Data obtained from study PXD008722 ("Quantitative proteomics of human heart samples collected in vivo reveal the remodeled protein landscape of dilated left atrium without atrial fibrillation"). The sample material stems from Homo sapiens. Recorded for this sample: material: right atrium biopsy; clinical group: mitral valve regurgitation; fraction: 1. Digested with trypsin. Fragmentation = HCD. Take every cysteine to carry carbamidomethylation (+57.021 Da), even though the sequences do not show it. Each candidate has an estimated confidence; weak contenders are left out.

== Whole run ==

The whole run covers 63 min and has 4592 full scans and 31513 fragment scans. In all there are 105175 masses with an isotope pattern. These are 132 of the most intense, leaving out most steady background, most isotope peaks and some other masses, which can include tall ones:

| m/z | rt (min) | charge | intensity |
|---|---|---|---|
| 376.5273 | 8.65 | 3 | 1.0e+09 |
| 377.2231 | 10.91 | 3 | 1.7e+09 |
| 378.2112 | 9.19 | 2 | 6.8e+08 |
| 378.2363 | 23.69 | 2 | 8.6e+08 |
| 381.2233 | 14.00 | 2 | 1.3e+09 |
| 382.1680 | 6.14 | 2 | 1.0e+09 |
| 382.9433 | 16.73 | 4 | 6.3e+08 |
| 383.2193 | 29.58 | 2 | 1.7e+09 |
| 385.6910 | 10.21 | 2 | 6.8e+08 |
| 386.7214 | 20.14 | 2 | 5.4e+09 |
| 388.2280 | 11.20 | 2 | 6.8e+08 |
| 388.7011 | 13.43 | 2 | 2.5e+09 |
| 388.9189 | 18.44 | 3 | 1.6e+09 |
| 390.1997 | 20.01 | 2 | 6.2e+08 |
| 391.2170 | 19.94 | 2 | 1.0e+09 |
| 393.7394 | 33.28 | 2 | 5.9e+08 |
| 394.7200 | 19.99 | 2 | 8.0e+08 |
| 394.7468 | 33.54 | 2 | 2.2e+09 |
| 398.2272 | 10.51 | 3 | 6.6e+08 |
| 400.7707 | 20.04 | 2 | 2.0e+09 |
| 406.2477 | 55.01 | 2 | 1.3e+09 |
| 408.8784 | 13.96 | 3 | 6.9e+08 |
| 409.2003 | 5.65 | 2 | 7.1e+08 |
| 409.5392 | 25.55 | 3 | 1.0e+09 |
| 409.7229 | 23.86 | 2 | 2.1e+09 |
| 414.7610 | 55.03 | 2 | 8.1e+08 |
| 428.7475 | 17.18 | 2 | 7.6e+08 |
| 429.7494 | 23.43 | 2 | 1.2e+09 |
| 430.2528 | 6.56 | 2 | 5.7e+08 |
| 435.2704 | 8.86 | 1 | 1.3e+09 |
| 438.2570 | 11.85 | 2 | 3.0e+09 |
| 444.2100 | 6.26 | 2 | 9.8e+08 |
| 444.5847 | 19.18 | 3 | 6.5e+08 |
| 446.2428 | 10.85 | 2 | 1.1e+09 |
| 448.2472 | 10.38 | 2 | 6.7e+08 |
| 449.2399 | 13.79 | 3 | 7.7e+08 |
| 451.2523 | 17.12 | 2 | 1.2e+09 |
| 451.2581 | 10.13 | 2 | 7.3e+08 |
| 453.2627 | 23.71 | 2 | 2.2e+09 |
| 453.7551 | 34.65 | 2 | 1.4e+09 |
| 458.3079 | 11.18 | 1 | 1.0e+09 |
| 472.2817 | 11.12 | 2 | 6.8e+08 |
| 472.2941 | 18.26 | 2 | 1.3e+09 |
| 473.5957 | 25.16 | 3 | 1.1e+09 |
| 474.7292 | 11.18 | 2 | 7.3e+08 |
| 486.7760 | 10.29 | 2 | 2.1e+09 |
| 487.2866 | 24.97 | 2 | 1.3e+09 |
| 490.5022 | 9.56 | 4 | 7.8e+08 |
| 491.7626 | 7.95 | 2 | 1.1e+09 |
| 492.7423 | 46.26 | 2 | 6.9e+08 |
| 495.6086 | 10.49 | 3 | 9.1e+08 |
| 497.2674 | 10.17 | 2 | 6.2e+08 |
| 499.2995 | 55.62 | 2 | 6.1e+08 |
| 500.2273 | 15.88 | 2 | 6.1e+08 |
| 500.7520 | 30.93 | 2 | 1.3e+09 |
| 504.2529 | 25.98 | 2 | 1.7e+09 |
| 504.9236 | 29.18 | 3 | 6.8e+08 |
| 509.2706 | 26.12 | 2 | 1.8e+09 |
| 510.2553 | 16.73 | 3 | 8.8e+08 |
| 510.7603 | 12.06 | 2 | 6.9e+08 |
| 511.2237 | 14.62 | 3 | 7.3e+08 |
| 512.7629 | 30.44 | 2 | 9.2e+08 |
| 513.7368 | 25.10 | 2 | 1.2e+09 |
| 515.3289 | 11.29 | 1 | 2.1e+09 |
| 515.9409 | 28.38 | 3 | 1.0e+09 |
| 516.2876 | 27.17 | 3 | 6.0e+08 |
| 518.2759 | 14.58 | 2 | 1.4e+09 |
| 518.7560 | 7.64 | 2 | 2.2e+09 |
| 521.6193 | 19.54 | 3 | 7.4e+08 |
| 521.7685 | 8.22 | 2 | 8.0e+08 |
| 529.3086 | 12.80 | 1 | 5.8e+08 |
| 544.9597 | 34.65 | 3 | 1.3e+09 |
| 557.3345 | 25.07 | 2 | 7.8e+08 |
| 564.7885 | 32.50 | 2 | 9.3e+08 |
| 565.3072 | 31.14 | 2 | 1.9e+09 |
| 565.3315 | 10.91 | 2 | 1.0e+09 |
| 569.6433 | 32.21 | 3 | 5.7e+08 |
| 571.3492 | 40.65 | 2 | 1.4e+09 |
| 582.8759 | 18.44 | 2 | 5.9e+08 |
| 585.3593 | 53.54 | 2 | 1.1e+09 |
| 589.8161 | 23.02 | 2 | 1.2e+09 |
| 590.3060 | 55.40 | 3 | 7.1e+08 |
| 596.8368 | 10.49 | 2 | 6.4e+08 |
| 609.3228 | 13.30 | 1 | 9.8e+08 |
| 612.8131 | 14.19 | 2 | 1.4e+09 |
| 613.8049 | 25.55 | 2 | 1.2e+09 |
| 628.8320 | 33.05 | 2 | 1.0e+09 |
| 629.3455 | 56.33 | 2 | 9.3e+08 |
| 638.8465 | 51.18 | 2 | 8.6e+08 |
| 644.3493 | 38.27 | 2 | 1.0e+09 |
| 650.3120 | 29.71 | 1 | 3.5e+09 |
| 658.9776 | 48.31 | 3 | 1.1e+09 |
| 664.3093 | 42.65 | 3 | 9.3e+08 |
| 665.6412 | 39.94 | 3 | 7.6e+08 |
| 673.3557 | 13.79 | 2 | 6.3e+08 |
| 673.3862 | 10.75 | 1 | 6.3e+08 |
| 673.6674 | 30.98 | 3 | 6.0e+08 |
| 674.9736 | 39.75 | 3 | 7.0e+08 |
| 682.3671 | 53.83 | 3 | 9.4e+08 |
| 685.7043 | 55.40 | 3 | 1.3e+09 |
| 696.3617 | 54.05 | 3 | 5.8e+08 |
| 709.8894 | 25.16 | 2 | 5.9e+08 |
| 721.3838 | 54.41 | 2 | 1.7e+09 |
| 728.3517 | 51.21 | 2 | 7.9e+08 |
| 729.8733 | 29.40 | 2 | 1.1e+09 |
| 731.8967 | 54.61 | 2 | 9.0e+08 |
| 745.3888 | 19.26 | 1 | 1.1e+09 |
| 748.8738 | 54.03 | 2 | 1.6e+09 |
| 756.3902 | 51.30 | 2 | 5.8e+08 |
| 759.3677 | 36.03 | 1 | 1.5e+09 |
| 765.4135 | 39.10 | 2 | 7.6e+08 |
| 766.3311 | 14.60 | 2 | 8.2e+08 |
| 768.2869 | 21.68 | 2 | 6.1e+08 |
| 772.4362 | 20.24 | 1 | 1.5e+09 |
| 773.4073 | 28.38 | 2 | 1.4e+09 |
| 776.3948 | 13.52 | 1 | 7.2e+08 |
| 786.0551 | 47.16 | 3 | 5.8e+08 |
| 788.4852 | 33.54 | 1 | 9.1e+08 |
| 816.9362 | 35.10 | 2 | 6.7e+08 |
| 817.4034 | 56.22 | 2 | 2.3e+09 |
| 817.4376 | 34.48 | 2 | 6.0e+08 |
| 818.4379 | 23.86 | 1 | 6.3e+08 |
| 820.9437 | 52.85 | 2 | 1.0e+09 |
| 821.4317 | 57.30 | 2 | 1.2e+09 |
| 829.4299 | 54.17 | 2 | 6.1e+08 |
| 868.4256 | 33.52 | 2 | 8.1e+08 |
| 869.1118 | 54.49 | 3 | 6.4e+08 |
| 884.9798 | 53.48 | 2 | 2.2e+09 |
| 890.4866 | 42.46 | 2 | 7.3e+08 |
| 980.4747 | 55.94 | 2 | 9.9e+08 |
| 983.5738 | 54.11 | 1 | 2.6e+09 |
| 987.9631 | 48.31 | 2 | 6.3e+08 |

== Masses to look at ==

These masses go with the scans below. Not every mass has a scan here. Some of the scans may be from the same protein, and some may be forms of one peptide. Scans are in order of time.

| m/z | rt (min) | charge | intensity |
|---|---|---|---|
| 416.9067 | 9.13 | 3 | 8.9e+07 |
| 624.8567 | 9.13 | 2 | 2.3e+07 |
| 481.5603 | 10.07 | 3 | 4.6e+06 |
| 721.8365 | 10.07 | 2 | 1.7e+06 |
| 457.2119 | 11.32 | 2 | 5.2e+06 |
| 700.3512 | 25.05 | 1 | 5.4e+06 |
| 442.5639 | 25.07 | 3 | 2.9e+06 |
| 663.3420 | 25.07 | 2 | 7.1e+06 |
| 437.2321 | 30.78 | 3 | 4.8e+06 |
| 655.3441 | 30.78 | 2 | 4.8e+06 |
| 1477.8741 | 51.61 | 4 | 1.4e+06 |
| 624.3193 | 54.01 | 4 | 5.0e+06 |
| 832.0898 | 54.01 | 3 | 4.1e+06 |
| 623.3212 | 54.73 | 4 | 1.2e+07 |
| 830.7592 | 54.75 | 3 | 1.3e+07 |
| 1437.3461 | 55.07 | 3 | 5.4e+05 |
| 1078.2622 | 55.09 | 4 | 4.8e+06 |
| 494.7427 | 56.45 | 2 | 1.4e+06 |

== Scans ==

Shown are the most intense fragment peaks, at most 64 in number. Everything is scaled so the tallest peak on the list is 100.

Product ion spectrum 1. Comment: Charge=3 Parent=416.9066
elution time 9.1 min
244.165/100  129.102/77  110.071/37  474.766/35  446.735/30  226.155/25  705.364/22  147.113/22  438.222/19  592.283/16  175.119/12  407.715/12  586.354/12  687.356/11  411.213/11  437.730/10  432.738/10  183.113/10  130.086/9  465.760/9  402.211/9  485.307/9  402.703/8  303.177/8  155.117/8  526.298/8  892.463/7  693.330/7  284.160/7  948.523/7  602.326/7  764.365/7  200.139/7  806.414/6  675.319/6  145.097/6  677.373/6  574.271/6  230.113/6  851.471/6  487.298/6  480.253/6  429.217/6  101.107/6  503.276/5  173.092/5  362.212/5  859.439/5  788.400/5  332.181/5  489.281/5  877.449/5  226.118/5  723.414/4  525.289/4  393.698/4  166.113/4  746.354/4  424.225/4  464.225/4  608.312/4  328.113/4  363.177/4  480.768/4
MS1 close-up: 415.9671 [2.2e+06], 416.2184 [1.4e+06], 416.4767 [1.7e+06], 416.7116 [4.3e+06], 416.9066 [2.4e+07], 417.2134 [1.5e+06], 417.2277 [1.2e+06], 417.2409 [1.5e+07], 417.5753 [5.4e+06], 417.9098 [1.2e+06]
Annotated peaks:
ion	m/z
y1	147.113
y2	244.165
y5	485.307
y6	586.354
y7	723.414
y7^2+	362.212
y9	851.471
y10	948.523
y10^2+	474.766
y11^2+	525.289
b2	200.139
b6	526.298
b7^2+	332.181
b9^2+	411.213
b10	892.463
b10^2+	446.735
b11^2+	503.276
y1-H2O	129.102
y1-NH3	130.086
y2-H2O	226.155
y10-H2O^2+	465.760
b2-NH3	183.113
b3-NH3	284.160
b9-H2O^2+	402.211
b9-NH3^2+	402.703
b10-H2O^2+	437.730
b10-NH3^2+	438.222
a1	101.107
internal AT-CO	145.097
internal AT	173.092
internal PGA	226.118
internal TGA	230.113
internal PGAH	363.177
internal PGAHT	464.225
H immonium	110.071
Peptide: KATPGAHTGAIPK
Reliability: 0.99
From: Armadillo repeat-containing X-linked protein 2 (ARMCX2, Q7L311)

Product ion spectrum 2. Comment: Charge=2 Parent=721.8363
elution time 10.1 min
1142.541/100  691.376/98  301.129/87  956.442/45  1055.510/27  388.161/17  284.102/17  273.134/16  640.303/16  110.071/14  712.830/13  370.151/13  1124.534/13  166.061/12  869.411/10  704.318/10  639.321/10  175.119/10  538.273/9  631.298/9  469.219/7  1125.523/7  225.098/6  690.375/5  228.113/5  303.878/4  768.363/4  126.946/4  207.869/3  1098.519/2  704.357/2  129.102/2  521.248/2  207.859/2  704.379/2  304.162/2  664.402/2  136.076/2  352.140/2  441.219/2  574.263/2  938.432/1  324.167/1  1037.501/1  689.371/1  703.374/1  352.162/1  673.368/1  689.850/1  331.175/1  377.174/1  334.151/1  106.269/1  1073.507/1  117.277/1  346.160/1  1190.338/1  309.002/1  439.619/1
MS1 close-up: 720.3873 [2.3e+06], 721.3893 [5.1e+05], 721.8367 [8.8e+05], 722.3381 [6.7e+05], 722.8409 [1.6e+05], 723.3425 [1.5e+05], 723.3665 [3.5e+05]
Annotated peaks:
ion	m/z
y1	175.119
y2	304.162
y3	441.219
y4	538.273
y5	639.321
y6	768.363
y7	869.411
y8	956.442
y9	1055.510
y10	1142.541
y11^2+	640.303
b2	301.129
b3	388.161
b5	574.263
y4-NH3	521.248
y8-H2O	938.432
y9-H2O	1037.501
y10-H2O	1124.534
y10-NH3	1125.523
y11-H2O^2+	631.298
b3-H2O	370.151
b4-H2O	469.219
a2	273.134
precursor-H2O^2+	712.830
internal HS	225.098
internal HSV	324.167
H immonium	110.071
Y immonium	136.076
Peptide: YHSVSTETPHER
Reliability: 0.99
From: TBC1 domain family member 1 (TBC1D1, Q86TI0)

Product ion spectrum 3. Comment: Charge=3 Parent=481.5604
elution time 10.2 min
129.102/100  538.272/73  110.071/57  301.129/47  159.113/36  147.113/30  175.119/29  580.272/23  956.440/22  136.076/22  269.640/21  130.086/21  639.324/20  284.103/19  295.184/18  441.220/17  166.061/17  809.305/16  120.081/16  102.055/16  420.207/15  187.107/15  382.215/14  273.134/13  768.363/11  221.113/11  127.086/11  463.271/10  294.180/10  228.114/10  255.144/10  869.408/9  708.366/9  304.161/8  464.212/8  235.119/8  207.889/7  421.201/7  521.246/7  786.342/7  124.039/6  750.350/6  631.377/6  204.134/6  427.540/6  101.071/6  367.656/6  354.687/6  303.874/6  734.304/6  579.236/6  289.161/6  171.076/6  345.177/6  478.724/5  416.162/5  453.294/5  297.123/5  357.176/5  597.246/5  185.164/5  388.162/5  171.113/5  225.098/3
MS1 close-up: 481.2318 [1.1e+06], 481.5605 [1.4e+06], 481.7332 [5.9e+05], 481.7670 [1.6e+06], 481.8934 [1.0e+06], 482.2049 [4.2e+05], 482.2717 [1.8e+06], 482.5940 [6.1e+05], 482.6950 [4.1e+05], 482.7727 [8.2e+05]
Same neutral mass as scan 2, at another charge and at about the same time. The peaks in common include scan 2's y1, y2, y3, y4, y5, y6, y7 and y8.
Annotated peaks:
ion	m/z
y1	175.119
y2	304.161
y3	441.220
y3^2+	221.113
y4	538.272
y4^2+	269.640
y5	639.324
y6	768.363
y7	869.408
y8	956.440
y8^2+	478.724
b2	301.129
b3	388.162
y4-NH3	521.246
y6-H2O	750.350
b7-H2O	786.342
a2	273.134
internal SV-CO	159.113
internal SV	187.107
internal HS	225.098
internal PH	235.119
E immonium	102.055
H immonium	110.071
Y immonium	136.076
Peptide: YHSVSTETPHER
Reliability: 0.99
From: TBC1 domain family member 1 (TBC1D1, Q86TI0)

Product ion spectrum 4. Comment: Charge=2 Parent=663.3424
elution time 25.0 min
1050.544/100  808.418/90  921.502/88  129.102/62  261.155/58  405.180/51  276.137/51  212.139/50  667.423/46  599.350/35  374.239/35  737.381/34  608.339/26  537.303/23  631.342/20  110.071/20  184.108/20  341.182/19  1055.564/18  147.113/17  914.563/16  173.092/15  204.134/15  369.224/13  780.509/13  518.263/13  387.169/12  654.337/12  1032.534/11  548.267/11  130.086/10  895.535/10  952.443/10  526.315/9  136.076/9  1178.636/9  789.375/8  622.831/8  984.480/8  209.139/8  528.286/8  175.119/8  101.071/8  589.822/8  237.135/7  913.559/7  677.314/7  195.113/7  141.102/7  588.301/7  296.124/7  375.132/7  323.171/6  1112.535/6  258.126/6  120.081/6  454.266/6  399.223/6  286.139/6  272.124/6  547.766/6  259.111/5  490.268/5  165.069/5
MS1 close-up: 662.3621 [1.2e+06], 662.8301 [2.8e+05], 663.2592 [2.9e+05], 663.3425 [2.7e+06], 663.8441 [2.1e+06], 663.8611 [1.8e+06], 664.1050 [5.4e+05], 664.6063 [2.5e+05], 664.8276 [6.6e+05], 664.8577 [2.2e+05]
Annotated peaks:
ion	m/z
y1	147.113
y2	204.134
y3	261.155
y4	374.239
y5	537.303
y6	608.339
y7	737.381
y8	808.418
y9	921.502
y10	1050.544
y11	1178.636
y11^2+	589.822
b2	276.137
b3	405.180
b4	518.263
b7	789.375
b8	952.443
y1-H2O	129.102
y1-NH3	130.086
y10-H2O	1032.534
b2-CH4SO	212.139
b2-H2O	258.126
b2-NH3	259.111
b3-CH4SO	341.182
b3-H2O	387.169
b4-CH4SO	454.266
a4	490.268
precursor-CH4SO^2+	631.342
precursor-H2O^2+	654.337
internal AEA	272.124
Y immonium	136.076
Peptide: M[Oxidation]KEIAEAYLGGK
Reliability: 0.99
From: Heat shock-related 70 kDa protein 2 (HSPA2, P54652)
Likely also present: TAVCDIPPRGLK (2+), giving b2 173.092, y6 667.423, y7 780.509, y8 895.535, y9 1055.564

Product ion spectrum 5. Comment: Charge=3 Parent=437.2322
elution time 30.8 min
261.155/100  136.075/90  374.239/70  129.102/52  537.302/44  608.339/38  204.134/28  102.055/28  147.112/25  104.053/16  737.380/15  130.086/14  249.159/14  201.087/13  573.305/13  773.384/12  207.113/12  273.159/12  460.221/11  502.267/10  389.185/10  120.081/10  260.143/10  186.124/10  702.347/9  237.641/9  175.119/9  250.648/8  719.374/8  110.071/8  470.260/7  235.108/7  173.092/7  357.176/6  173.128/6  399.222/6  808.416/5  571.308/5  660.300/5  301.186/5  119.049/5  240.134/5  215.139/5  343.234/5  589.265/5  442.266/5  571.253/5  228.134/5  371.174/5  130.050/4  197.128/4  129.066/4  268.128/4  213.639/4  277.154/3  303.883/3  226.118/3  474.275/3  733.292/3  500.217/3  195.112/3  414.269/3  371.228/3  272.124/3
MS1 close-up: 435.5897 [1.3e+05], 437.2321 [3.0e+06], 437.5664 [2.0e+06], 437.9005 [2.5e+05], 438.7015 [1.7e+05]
Relative to scan 4, the neutral mass is about 16.00 Da lighter. Shared peaks include scan 4's y1, y2, y3, y4, y5, y6, y7 and y8. Shifted by that mass: that scan's b2 to 260.143, b3 to 389.185, b4 to 502.267, b7 to 773.384.
Annotated peaks:
ion	m/z
y1	147.112
y2	204.134
y3	261.155
y4	374.239
y5	537.302
y6	608.339
y7	737.380
y8	808.416
b2	260.143
b3	389.185
b4	502.267
b5	573.305
b6	702.347
b7	773.384
y1-H2O	129.102
y1-NH3	130.086
y2-H2O	186.124
y7-H2O	719.374
b3-H2O	371.174
a4	474.275
internal AE-CO	173.092
internal AE	201.087
internal AY-CO	207.113
internal LGG	228.134
internal AY	235.108
internal YL-CO	249.159
internal AEA	272.124
internal YL	277.154
internal KEI	371.228
internal KEIA	442.266
E immonium	102.055
M immonium	104.053
Y immonium	136.075
Peptide: MKEIAEAYLGGK
Reliability: 0.99
From: Heat shock-related 70 kDa protein 2 (HSPA2, P54652)

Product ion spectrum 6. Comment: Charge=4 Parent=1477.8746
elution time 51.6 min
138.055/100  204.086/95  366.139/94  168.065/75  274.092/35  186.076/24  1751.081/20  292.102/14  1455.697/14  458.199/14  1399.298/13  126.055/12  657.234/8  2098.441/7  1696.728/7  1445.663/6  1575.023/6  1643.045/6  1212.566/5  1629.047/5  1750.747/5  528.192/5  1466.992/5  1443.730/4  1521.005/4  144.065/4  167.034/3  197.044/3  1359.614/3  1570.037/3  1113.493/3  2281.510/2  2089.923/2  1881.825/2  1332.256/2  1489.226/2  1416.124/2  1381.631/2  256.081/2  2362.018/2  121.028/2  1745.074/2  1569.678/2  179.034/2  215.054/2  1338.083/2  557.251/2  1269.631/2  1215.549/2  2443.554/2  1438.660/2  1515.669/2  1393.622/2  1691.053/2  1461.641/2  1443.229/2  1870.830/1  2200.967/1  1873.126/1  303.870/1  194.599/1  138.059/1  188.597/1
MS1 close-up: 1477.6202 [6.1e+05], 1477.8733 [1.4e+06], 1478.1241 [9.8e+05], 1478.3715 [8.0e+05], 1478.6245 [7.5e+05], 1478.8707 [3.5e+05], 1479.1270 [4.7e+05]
Annotated peaks:
ion	m/z
b4	458.199
b9	1113.493
b9^2+	557.251
b10	1212.566
b12	1438.660
b16	1881.825
b24^2+	1381.631
b25^2+	1445.663
HexNAc fragment oxonium	138.055
HexNAc fragment oxonium	144.065
HexNAc-2H2O oxonium	168.065
HexNAc-H2O oxonium	186.076
HexNAc oxonium	204.086
NeuAc-H2O oxonium	274.092
NeuAc oxonium	292.102
HexHexNAc oxonium	366.139
Hex2HexNAc oxonium	528.192
HexHexNAcNeuAc oxonium	657.234
Y1^3+	1399.298
Y2^3+	1466.992
Y3^3+	1521.005
Y4^3+	1575.023
Y5^3+	1629.047
Y1^2+	2098.441
Y4^2+	2362.018
Peptide: REGDHEFLEVPEAQEDVEATFPVHQPGN[Glycan:HexNAc4Hex5NeuAc1]YSCSYR via the M+2 peak
Reliability: 0.90
From: Alpha-1B-glycoprotein (A1BG, P04217)

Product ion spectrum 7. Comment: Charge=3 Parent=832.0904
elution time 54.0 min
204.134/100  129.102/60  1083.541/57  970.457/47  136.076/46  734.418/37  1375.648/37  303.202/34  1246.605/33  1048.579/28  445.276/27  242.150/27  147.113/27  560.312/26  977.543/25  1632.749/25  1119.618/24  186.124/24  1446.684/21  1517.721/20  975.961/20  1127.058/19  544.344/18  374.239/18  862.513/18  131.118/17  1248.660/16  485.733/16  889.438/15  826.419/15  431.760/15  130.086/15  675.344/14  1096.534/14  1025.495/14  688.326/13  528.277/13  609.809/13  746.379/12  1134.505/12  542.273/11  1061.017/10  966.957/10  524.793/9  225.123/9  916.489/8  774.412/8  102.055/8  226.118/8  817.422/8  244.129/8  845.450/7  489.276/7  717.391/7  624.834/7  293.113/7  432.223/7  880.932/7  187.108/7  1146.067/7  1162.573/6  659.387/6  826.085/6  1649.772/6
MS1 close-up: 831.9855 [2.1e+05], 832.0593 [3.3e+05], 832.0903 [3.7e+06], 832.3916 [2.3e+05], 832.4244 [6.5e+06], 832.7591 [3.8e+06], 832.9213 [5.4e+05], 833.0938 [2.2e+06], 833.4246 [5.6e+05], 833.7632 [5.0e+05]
Annotated peaks:
ion	m/z
y1	147.113
y2	204.134
y3	303.202
y4	374.239
y5	445.276
y6	544.344
y7	734.418
y8	862.513
y8^2+	431.760
y9	977.543
y9^2+	489.276
y10	1048.579
y10^2+	524.793
y11	1119.618
y11^2+	560.312
y12	1248.660
y12^2+	624.834
y20^2+	1127.058
b2	242.150
b8	970.457
b8^2+	485.733
b9	1083.541
b9^2+	542.273
b10	1246.605
b11	1375.648
b11^2+	688.326
b12	1446.684
b13	1517.721
b14	1632.749
b15^2+	880.932
b16^2+	975.961
b17^2+	1025.495
b18^2+	1061.017
b19^2+	1096.534
b20^2+	1146.067
y1-H2O	129.102
y1-NH3	130.086
y2-H2O	186.124
y2-NH3	187.108
y7-NH3	717.391
b2-NH3	225.123
b16-H2O^2+	966.957
precursor-H2O^3+	826.085
precursor-NH3^3+	826.419
internal DK	244.129
internal YE	293.113
internal W[Trp->Kynurenin]VAA	432.223
E immonium	102.055
Y immonium	136.076
Peptide: LQDNVREDLYEAADKW[Trp->Kynurenin]VAAVGK
Reliability: 0.90
From: Prostaglandin E synthase 2 (PTGES2, Q9H7Z7)

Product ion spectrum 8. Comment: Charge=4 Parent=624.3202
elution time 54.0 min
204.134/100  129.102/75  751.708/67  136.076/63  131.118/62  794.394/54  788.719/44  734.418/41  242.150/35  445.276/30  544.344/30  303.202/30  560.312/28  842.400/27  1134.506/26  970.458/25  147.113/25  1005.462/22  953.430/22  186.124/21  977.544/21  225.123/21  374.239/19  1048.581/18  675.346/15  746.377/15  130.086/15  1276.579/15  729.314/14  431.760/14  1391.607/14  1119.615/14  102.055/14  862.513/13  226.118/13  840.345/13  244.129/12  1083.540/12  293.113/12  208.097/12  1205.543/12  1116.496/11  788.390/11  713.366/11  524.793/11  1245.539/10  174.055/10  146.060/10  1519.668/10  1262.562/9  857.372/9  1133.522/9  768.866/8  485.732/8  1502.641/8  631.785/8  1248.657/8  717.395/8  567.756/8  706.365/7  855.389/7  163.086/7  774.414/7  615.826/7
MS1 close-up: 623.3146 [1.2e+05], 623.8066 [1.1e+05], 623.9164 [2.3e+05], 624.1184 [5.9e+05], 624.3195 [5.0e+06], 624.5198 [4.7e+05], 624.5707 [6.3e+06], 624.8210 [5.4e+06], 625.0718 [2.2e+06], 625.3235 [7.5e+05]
The same neutral mass as scan 7, at another charge and at about the same time. The peaks in common include scan 7's y8, y8^2+, y9, y10, y10^2+, y11, y11^2+ and y12.
Annotated peaks:
ion	m/z
y1	147.113
y2	204.134
y3	303.202
y4	374.239
y5	445.276
y6	544.344
y7	734.418
y8	862.513
y8^2+	431.760
y9	977.544
y10	1048.581
y10^2+	524.793
y11	1119.615
y11^2+	560.312
y12	1248.657
y13^2+	706.365
y18^3+	675.346
y19^3+	713.366
y20^3+	751.708
y21^3+	794.394
b2	242.150
b8	970.458
b8^2+	485.732
b9	1083.540
y1-H2O	129.102
y1-NH3	130.086
y2-H2O	186.124
y7-NH3	717.395
y12-H2O^2+	615.826
b2-NH3	225.123
b8-NH3	953.430
internal DK	244.129
internal YE	293.113
E immonium	102.055
Y immonium	136.076
Peptide: LQDNVREDLYEAADKW[Trp->Kynurenin]VAAVGK
Reliability: 0.90
From: Prostaglandin E synthase 2 (PTGES2, Q9H7Z7)

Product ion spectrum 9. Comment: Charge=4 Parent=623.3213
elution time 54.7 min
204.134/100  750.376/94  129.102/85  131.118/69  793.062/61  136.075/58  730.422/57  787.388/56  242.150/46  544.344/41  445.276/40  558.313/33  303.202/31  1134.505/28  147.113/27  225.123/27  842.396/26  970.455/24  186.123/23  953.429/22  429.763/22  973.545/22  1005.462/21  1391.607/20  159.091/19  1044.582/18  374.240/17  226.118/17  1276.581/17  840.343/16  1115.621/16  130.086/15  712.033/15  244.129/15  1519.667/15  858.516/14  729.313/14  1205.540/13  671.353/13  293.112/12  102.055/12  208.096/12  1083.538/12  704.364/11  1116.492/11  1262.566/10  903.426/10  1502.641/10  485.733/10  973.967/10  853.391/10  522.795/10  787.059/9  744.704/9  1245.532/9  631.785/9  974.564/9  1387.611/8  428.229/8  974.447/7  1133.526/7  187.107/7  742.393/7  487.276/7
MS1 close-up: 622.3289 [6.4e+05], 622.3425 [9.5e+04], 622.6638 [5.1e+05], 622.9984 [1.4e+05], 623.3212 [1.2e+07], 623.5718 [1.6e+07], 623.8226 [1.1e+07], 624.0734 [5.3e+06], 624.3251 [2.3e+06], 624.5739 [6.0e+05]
Relative to scan 7, this peptide measures about 3.99 Da lighter. Recurring here: that scan's b8^2+, b9, y1, y2, y3, y4, y5 and y6. Moved by the same mass, divided by the ion's charge: scan 7's b16^2+ to 973.967, y7 to 730.422, y8 to 858.516, y8^2+ to 429.763, y9 to 973.545.
Annotated peaks:
ion	m/z
y1	147.113
y2	204.134
y3	303.202
y4	374.240
y5	445.276
y6	544.344
y7	730.422
y8	858.516
y8^2+	429.763
y9	973.545
y9^2+	487.276
y10	1044.582
y10^2+	522.795
y11	1115.621
y11^2+	558.313
y13^2+	704.364
y19^3+	712.033
y20^3+	750.376
y21^3+	793.062
b2	242.150
b8	970.455
b8^2+	485.733
b9	1083.538
b16^2+	973.967
y1-H2O	129.102
y1-NH3	130.086
y2-H2O	186.123
y2-NH3	187.107
b2-NH3	225.123
b8-NH3	953.429
internal DK	244.129
internal YE	293.112
internal WVAA	428.229
E immonium	102.055
Y immonium	136.075
W immonium	159.091
Peptide: LQDNVREDLYEAADKWVAAVGK
Reliability: 0.99
From: Prostaglandin E synthase 2 (PTGES2, Q9H7Z7)

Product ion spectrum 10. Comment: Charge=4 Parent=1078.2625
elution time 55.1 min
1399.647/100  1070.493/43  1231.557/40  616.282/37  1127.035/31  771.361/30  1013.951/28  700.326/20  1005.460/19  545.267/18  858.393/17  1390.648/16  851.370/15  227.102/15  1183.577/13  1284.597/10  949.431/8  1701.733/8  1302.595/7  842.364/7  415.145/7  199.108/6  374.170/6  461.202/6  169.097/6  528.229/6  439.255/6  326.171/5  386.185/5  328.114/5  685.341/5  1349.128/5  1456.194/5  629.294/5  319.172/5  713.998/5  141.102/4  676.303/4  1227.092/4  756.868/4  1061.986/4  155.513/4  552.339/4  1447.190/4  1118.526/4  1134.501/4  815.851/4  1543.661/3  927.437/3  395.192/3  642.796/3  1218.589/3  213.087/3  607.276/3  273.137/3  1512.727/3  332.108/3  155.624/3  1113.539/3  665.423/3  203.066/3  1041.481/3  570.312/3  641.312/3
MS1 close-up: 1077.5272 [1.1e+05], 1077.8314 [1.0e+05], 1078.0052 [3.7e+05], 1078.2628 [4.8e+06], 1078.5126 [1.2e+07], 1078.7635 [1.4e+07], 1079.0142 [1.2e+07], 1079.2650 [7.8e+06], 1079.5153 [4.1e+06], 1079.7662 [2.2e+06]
Annotated peaks:
ion	m/z
y3	319.172
y5	545.267
y5^2+	273.137
y7	771.361
y7^2+	386.185
y8	858.393
y9	1005.460
y10	1134.501
y11	1231.557
y11^2+	616.282
y12	1302.595
y13	1399.647
y13^2+	700.326
y14	1512.727
y14^2+	756.868
b4	570.312
b5	685.341
b7	927.437
b8	1041.481
b10^2+	642.796
b13	1543.661
b14^2+	815.851
b15	1701.733
b15^2+	851.370
b17^2+	949.431
b18^2+	1013.951
b18^3+	676.303
b19^2+	1070.493
b19^3+	713.998
b20^2+	1127.035
b21^2+	1183.577
b22^2+	1227.092
b24^2+	1349.128
b26^2+	1456.194
y11-H2O^2+	607.276
b15-H2O^2+	842.364
b19-NH3^2+	1061.986
b20-NH3^2+	1118.526
b22-NH3^2+	1218.589
b25-H2O^2+	1390.648
b26-H2O^2+	1447.190
internal AP-CO	141.102
internal AP	169.097
internal PE-CO	199.108
internal DS	203.066
internal PE	227.102
internal PVE	326.171
internal SDE	332.108
internal PEF	374.170
internal PAPE	395.192
internal PVEL	439.255
internal PEFS	461.202
internal PVELI	552.339
internal PAPEFS	629.294
internal PVELIL	665.423
Peptide: YRLHDNQNGWSGDSAPVELILSDETLPAPEFSPEPESGR
Reliability: 0.99
From: Alpha-1B-glycoprotein (A1BG, P04217)

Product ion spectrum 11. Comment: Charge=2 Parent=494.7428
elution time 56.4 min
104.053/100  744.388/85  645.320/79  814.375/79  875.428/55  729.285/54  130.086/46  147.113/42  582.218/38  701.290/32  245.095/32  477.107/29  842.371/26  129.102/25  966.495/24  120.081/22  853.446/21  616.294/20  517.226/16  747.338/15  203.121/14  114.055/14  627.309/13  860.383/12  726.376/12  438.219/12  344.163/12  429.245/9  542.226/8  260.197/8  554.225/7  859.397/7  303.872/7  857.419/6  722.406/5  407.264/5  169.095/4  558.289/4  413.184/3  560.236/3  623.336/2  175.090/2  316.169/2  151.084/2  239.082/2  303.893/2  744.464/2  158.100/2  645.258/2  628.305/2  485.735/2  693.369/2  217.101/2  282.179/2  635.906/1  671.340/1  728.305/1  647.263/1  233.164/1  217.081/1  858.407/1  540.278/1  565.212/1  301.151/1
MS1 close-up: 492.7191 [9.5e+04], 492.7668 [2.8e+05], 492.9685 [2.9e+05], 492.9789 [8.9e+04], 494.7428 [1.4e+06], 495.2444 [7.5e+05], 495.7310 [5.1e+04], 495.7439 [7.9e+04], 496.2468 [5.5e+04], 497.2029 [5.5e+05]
Annotated peaks: -
Peptide: no confident match

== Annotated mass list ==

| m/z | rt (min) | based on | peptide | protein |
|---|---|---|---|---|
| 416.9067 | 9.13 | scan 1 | KATPGAHTGAIPK | ARMCX2 |
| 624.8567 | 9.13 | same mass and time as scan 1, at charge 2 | KATPGAHTGAIPK | ARMCX2 |
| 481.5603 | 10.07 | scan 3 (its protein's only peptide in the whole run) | YHSVSTETPHER | TBC1D1 (rests on one peptide) |
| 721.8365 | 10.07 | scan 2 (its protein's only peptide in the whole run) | YHSVSTETPHER | TBC1D1 (rests on one peptide) |
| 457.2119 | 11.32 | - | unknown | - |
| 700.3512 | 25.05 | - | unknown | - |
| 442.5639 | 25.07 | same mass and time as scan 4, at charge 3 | M[Oxidation]KEIAEAYLGGK | HSPA2 |
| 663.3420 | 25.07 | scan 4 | M[Oxidation]KEIAEAYLGGK | HSPA2 |
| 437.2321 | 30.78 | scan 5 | MKEIAEAYLGGK | HSPA2 |
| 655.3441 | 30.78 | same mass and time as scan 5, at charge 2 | MKEIAEAYLGGK | HSPA2 |
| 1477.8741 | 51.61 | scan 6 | REGDHEFLEVPEAQEDVEATFPVHQPGN[Glycan:HexNAc4Hex5NeuAc1]YSCSYR via the M+2 peak | A1BG |
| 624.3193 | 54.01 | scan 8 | LQDNVREDLYEAADKW[Trp->Kynurenin]VAAVGK | PTGES2 |
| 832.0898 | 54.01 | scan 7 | LQDNVREDLYEAADKW[Trp->Kynurenin]VAAVGK | PTGES2 |
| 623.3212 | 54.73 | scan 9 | LQDNVREDLYEAADKWVAAVGK | PTGES2 |
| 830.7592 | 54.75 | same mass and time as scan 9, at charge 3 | LQDNVREDLYEAADKWVAAVGK | PTGES2 |
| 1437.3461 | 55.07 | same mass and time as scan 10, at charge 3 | YRLHDNQNGWSGDSAPVELILSDETLPAPEFSPEPESGR | A1BG |
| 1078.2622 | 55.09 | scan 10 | YRLHDNQNGWSGDSAPVELILSDETLPAPEFSPEPESGR | A1BG |
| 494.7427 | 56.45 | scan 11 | unknown | - |

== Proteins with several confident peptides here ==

- Scans 6 and 10: 2 peptides of Alpha-1B-glycoprotein (A1BG, P04217). These scans cover residues 152-185 and 281-319 of its 495 residues.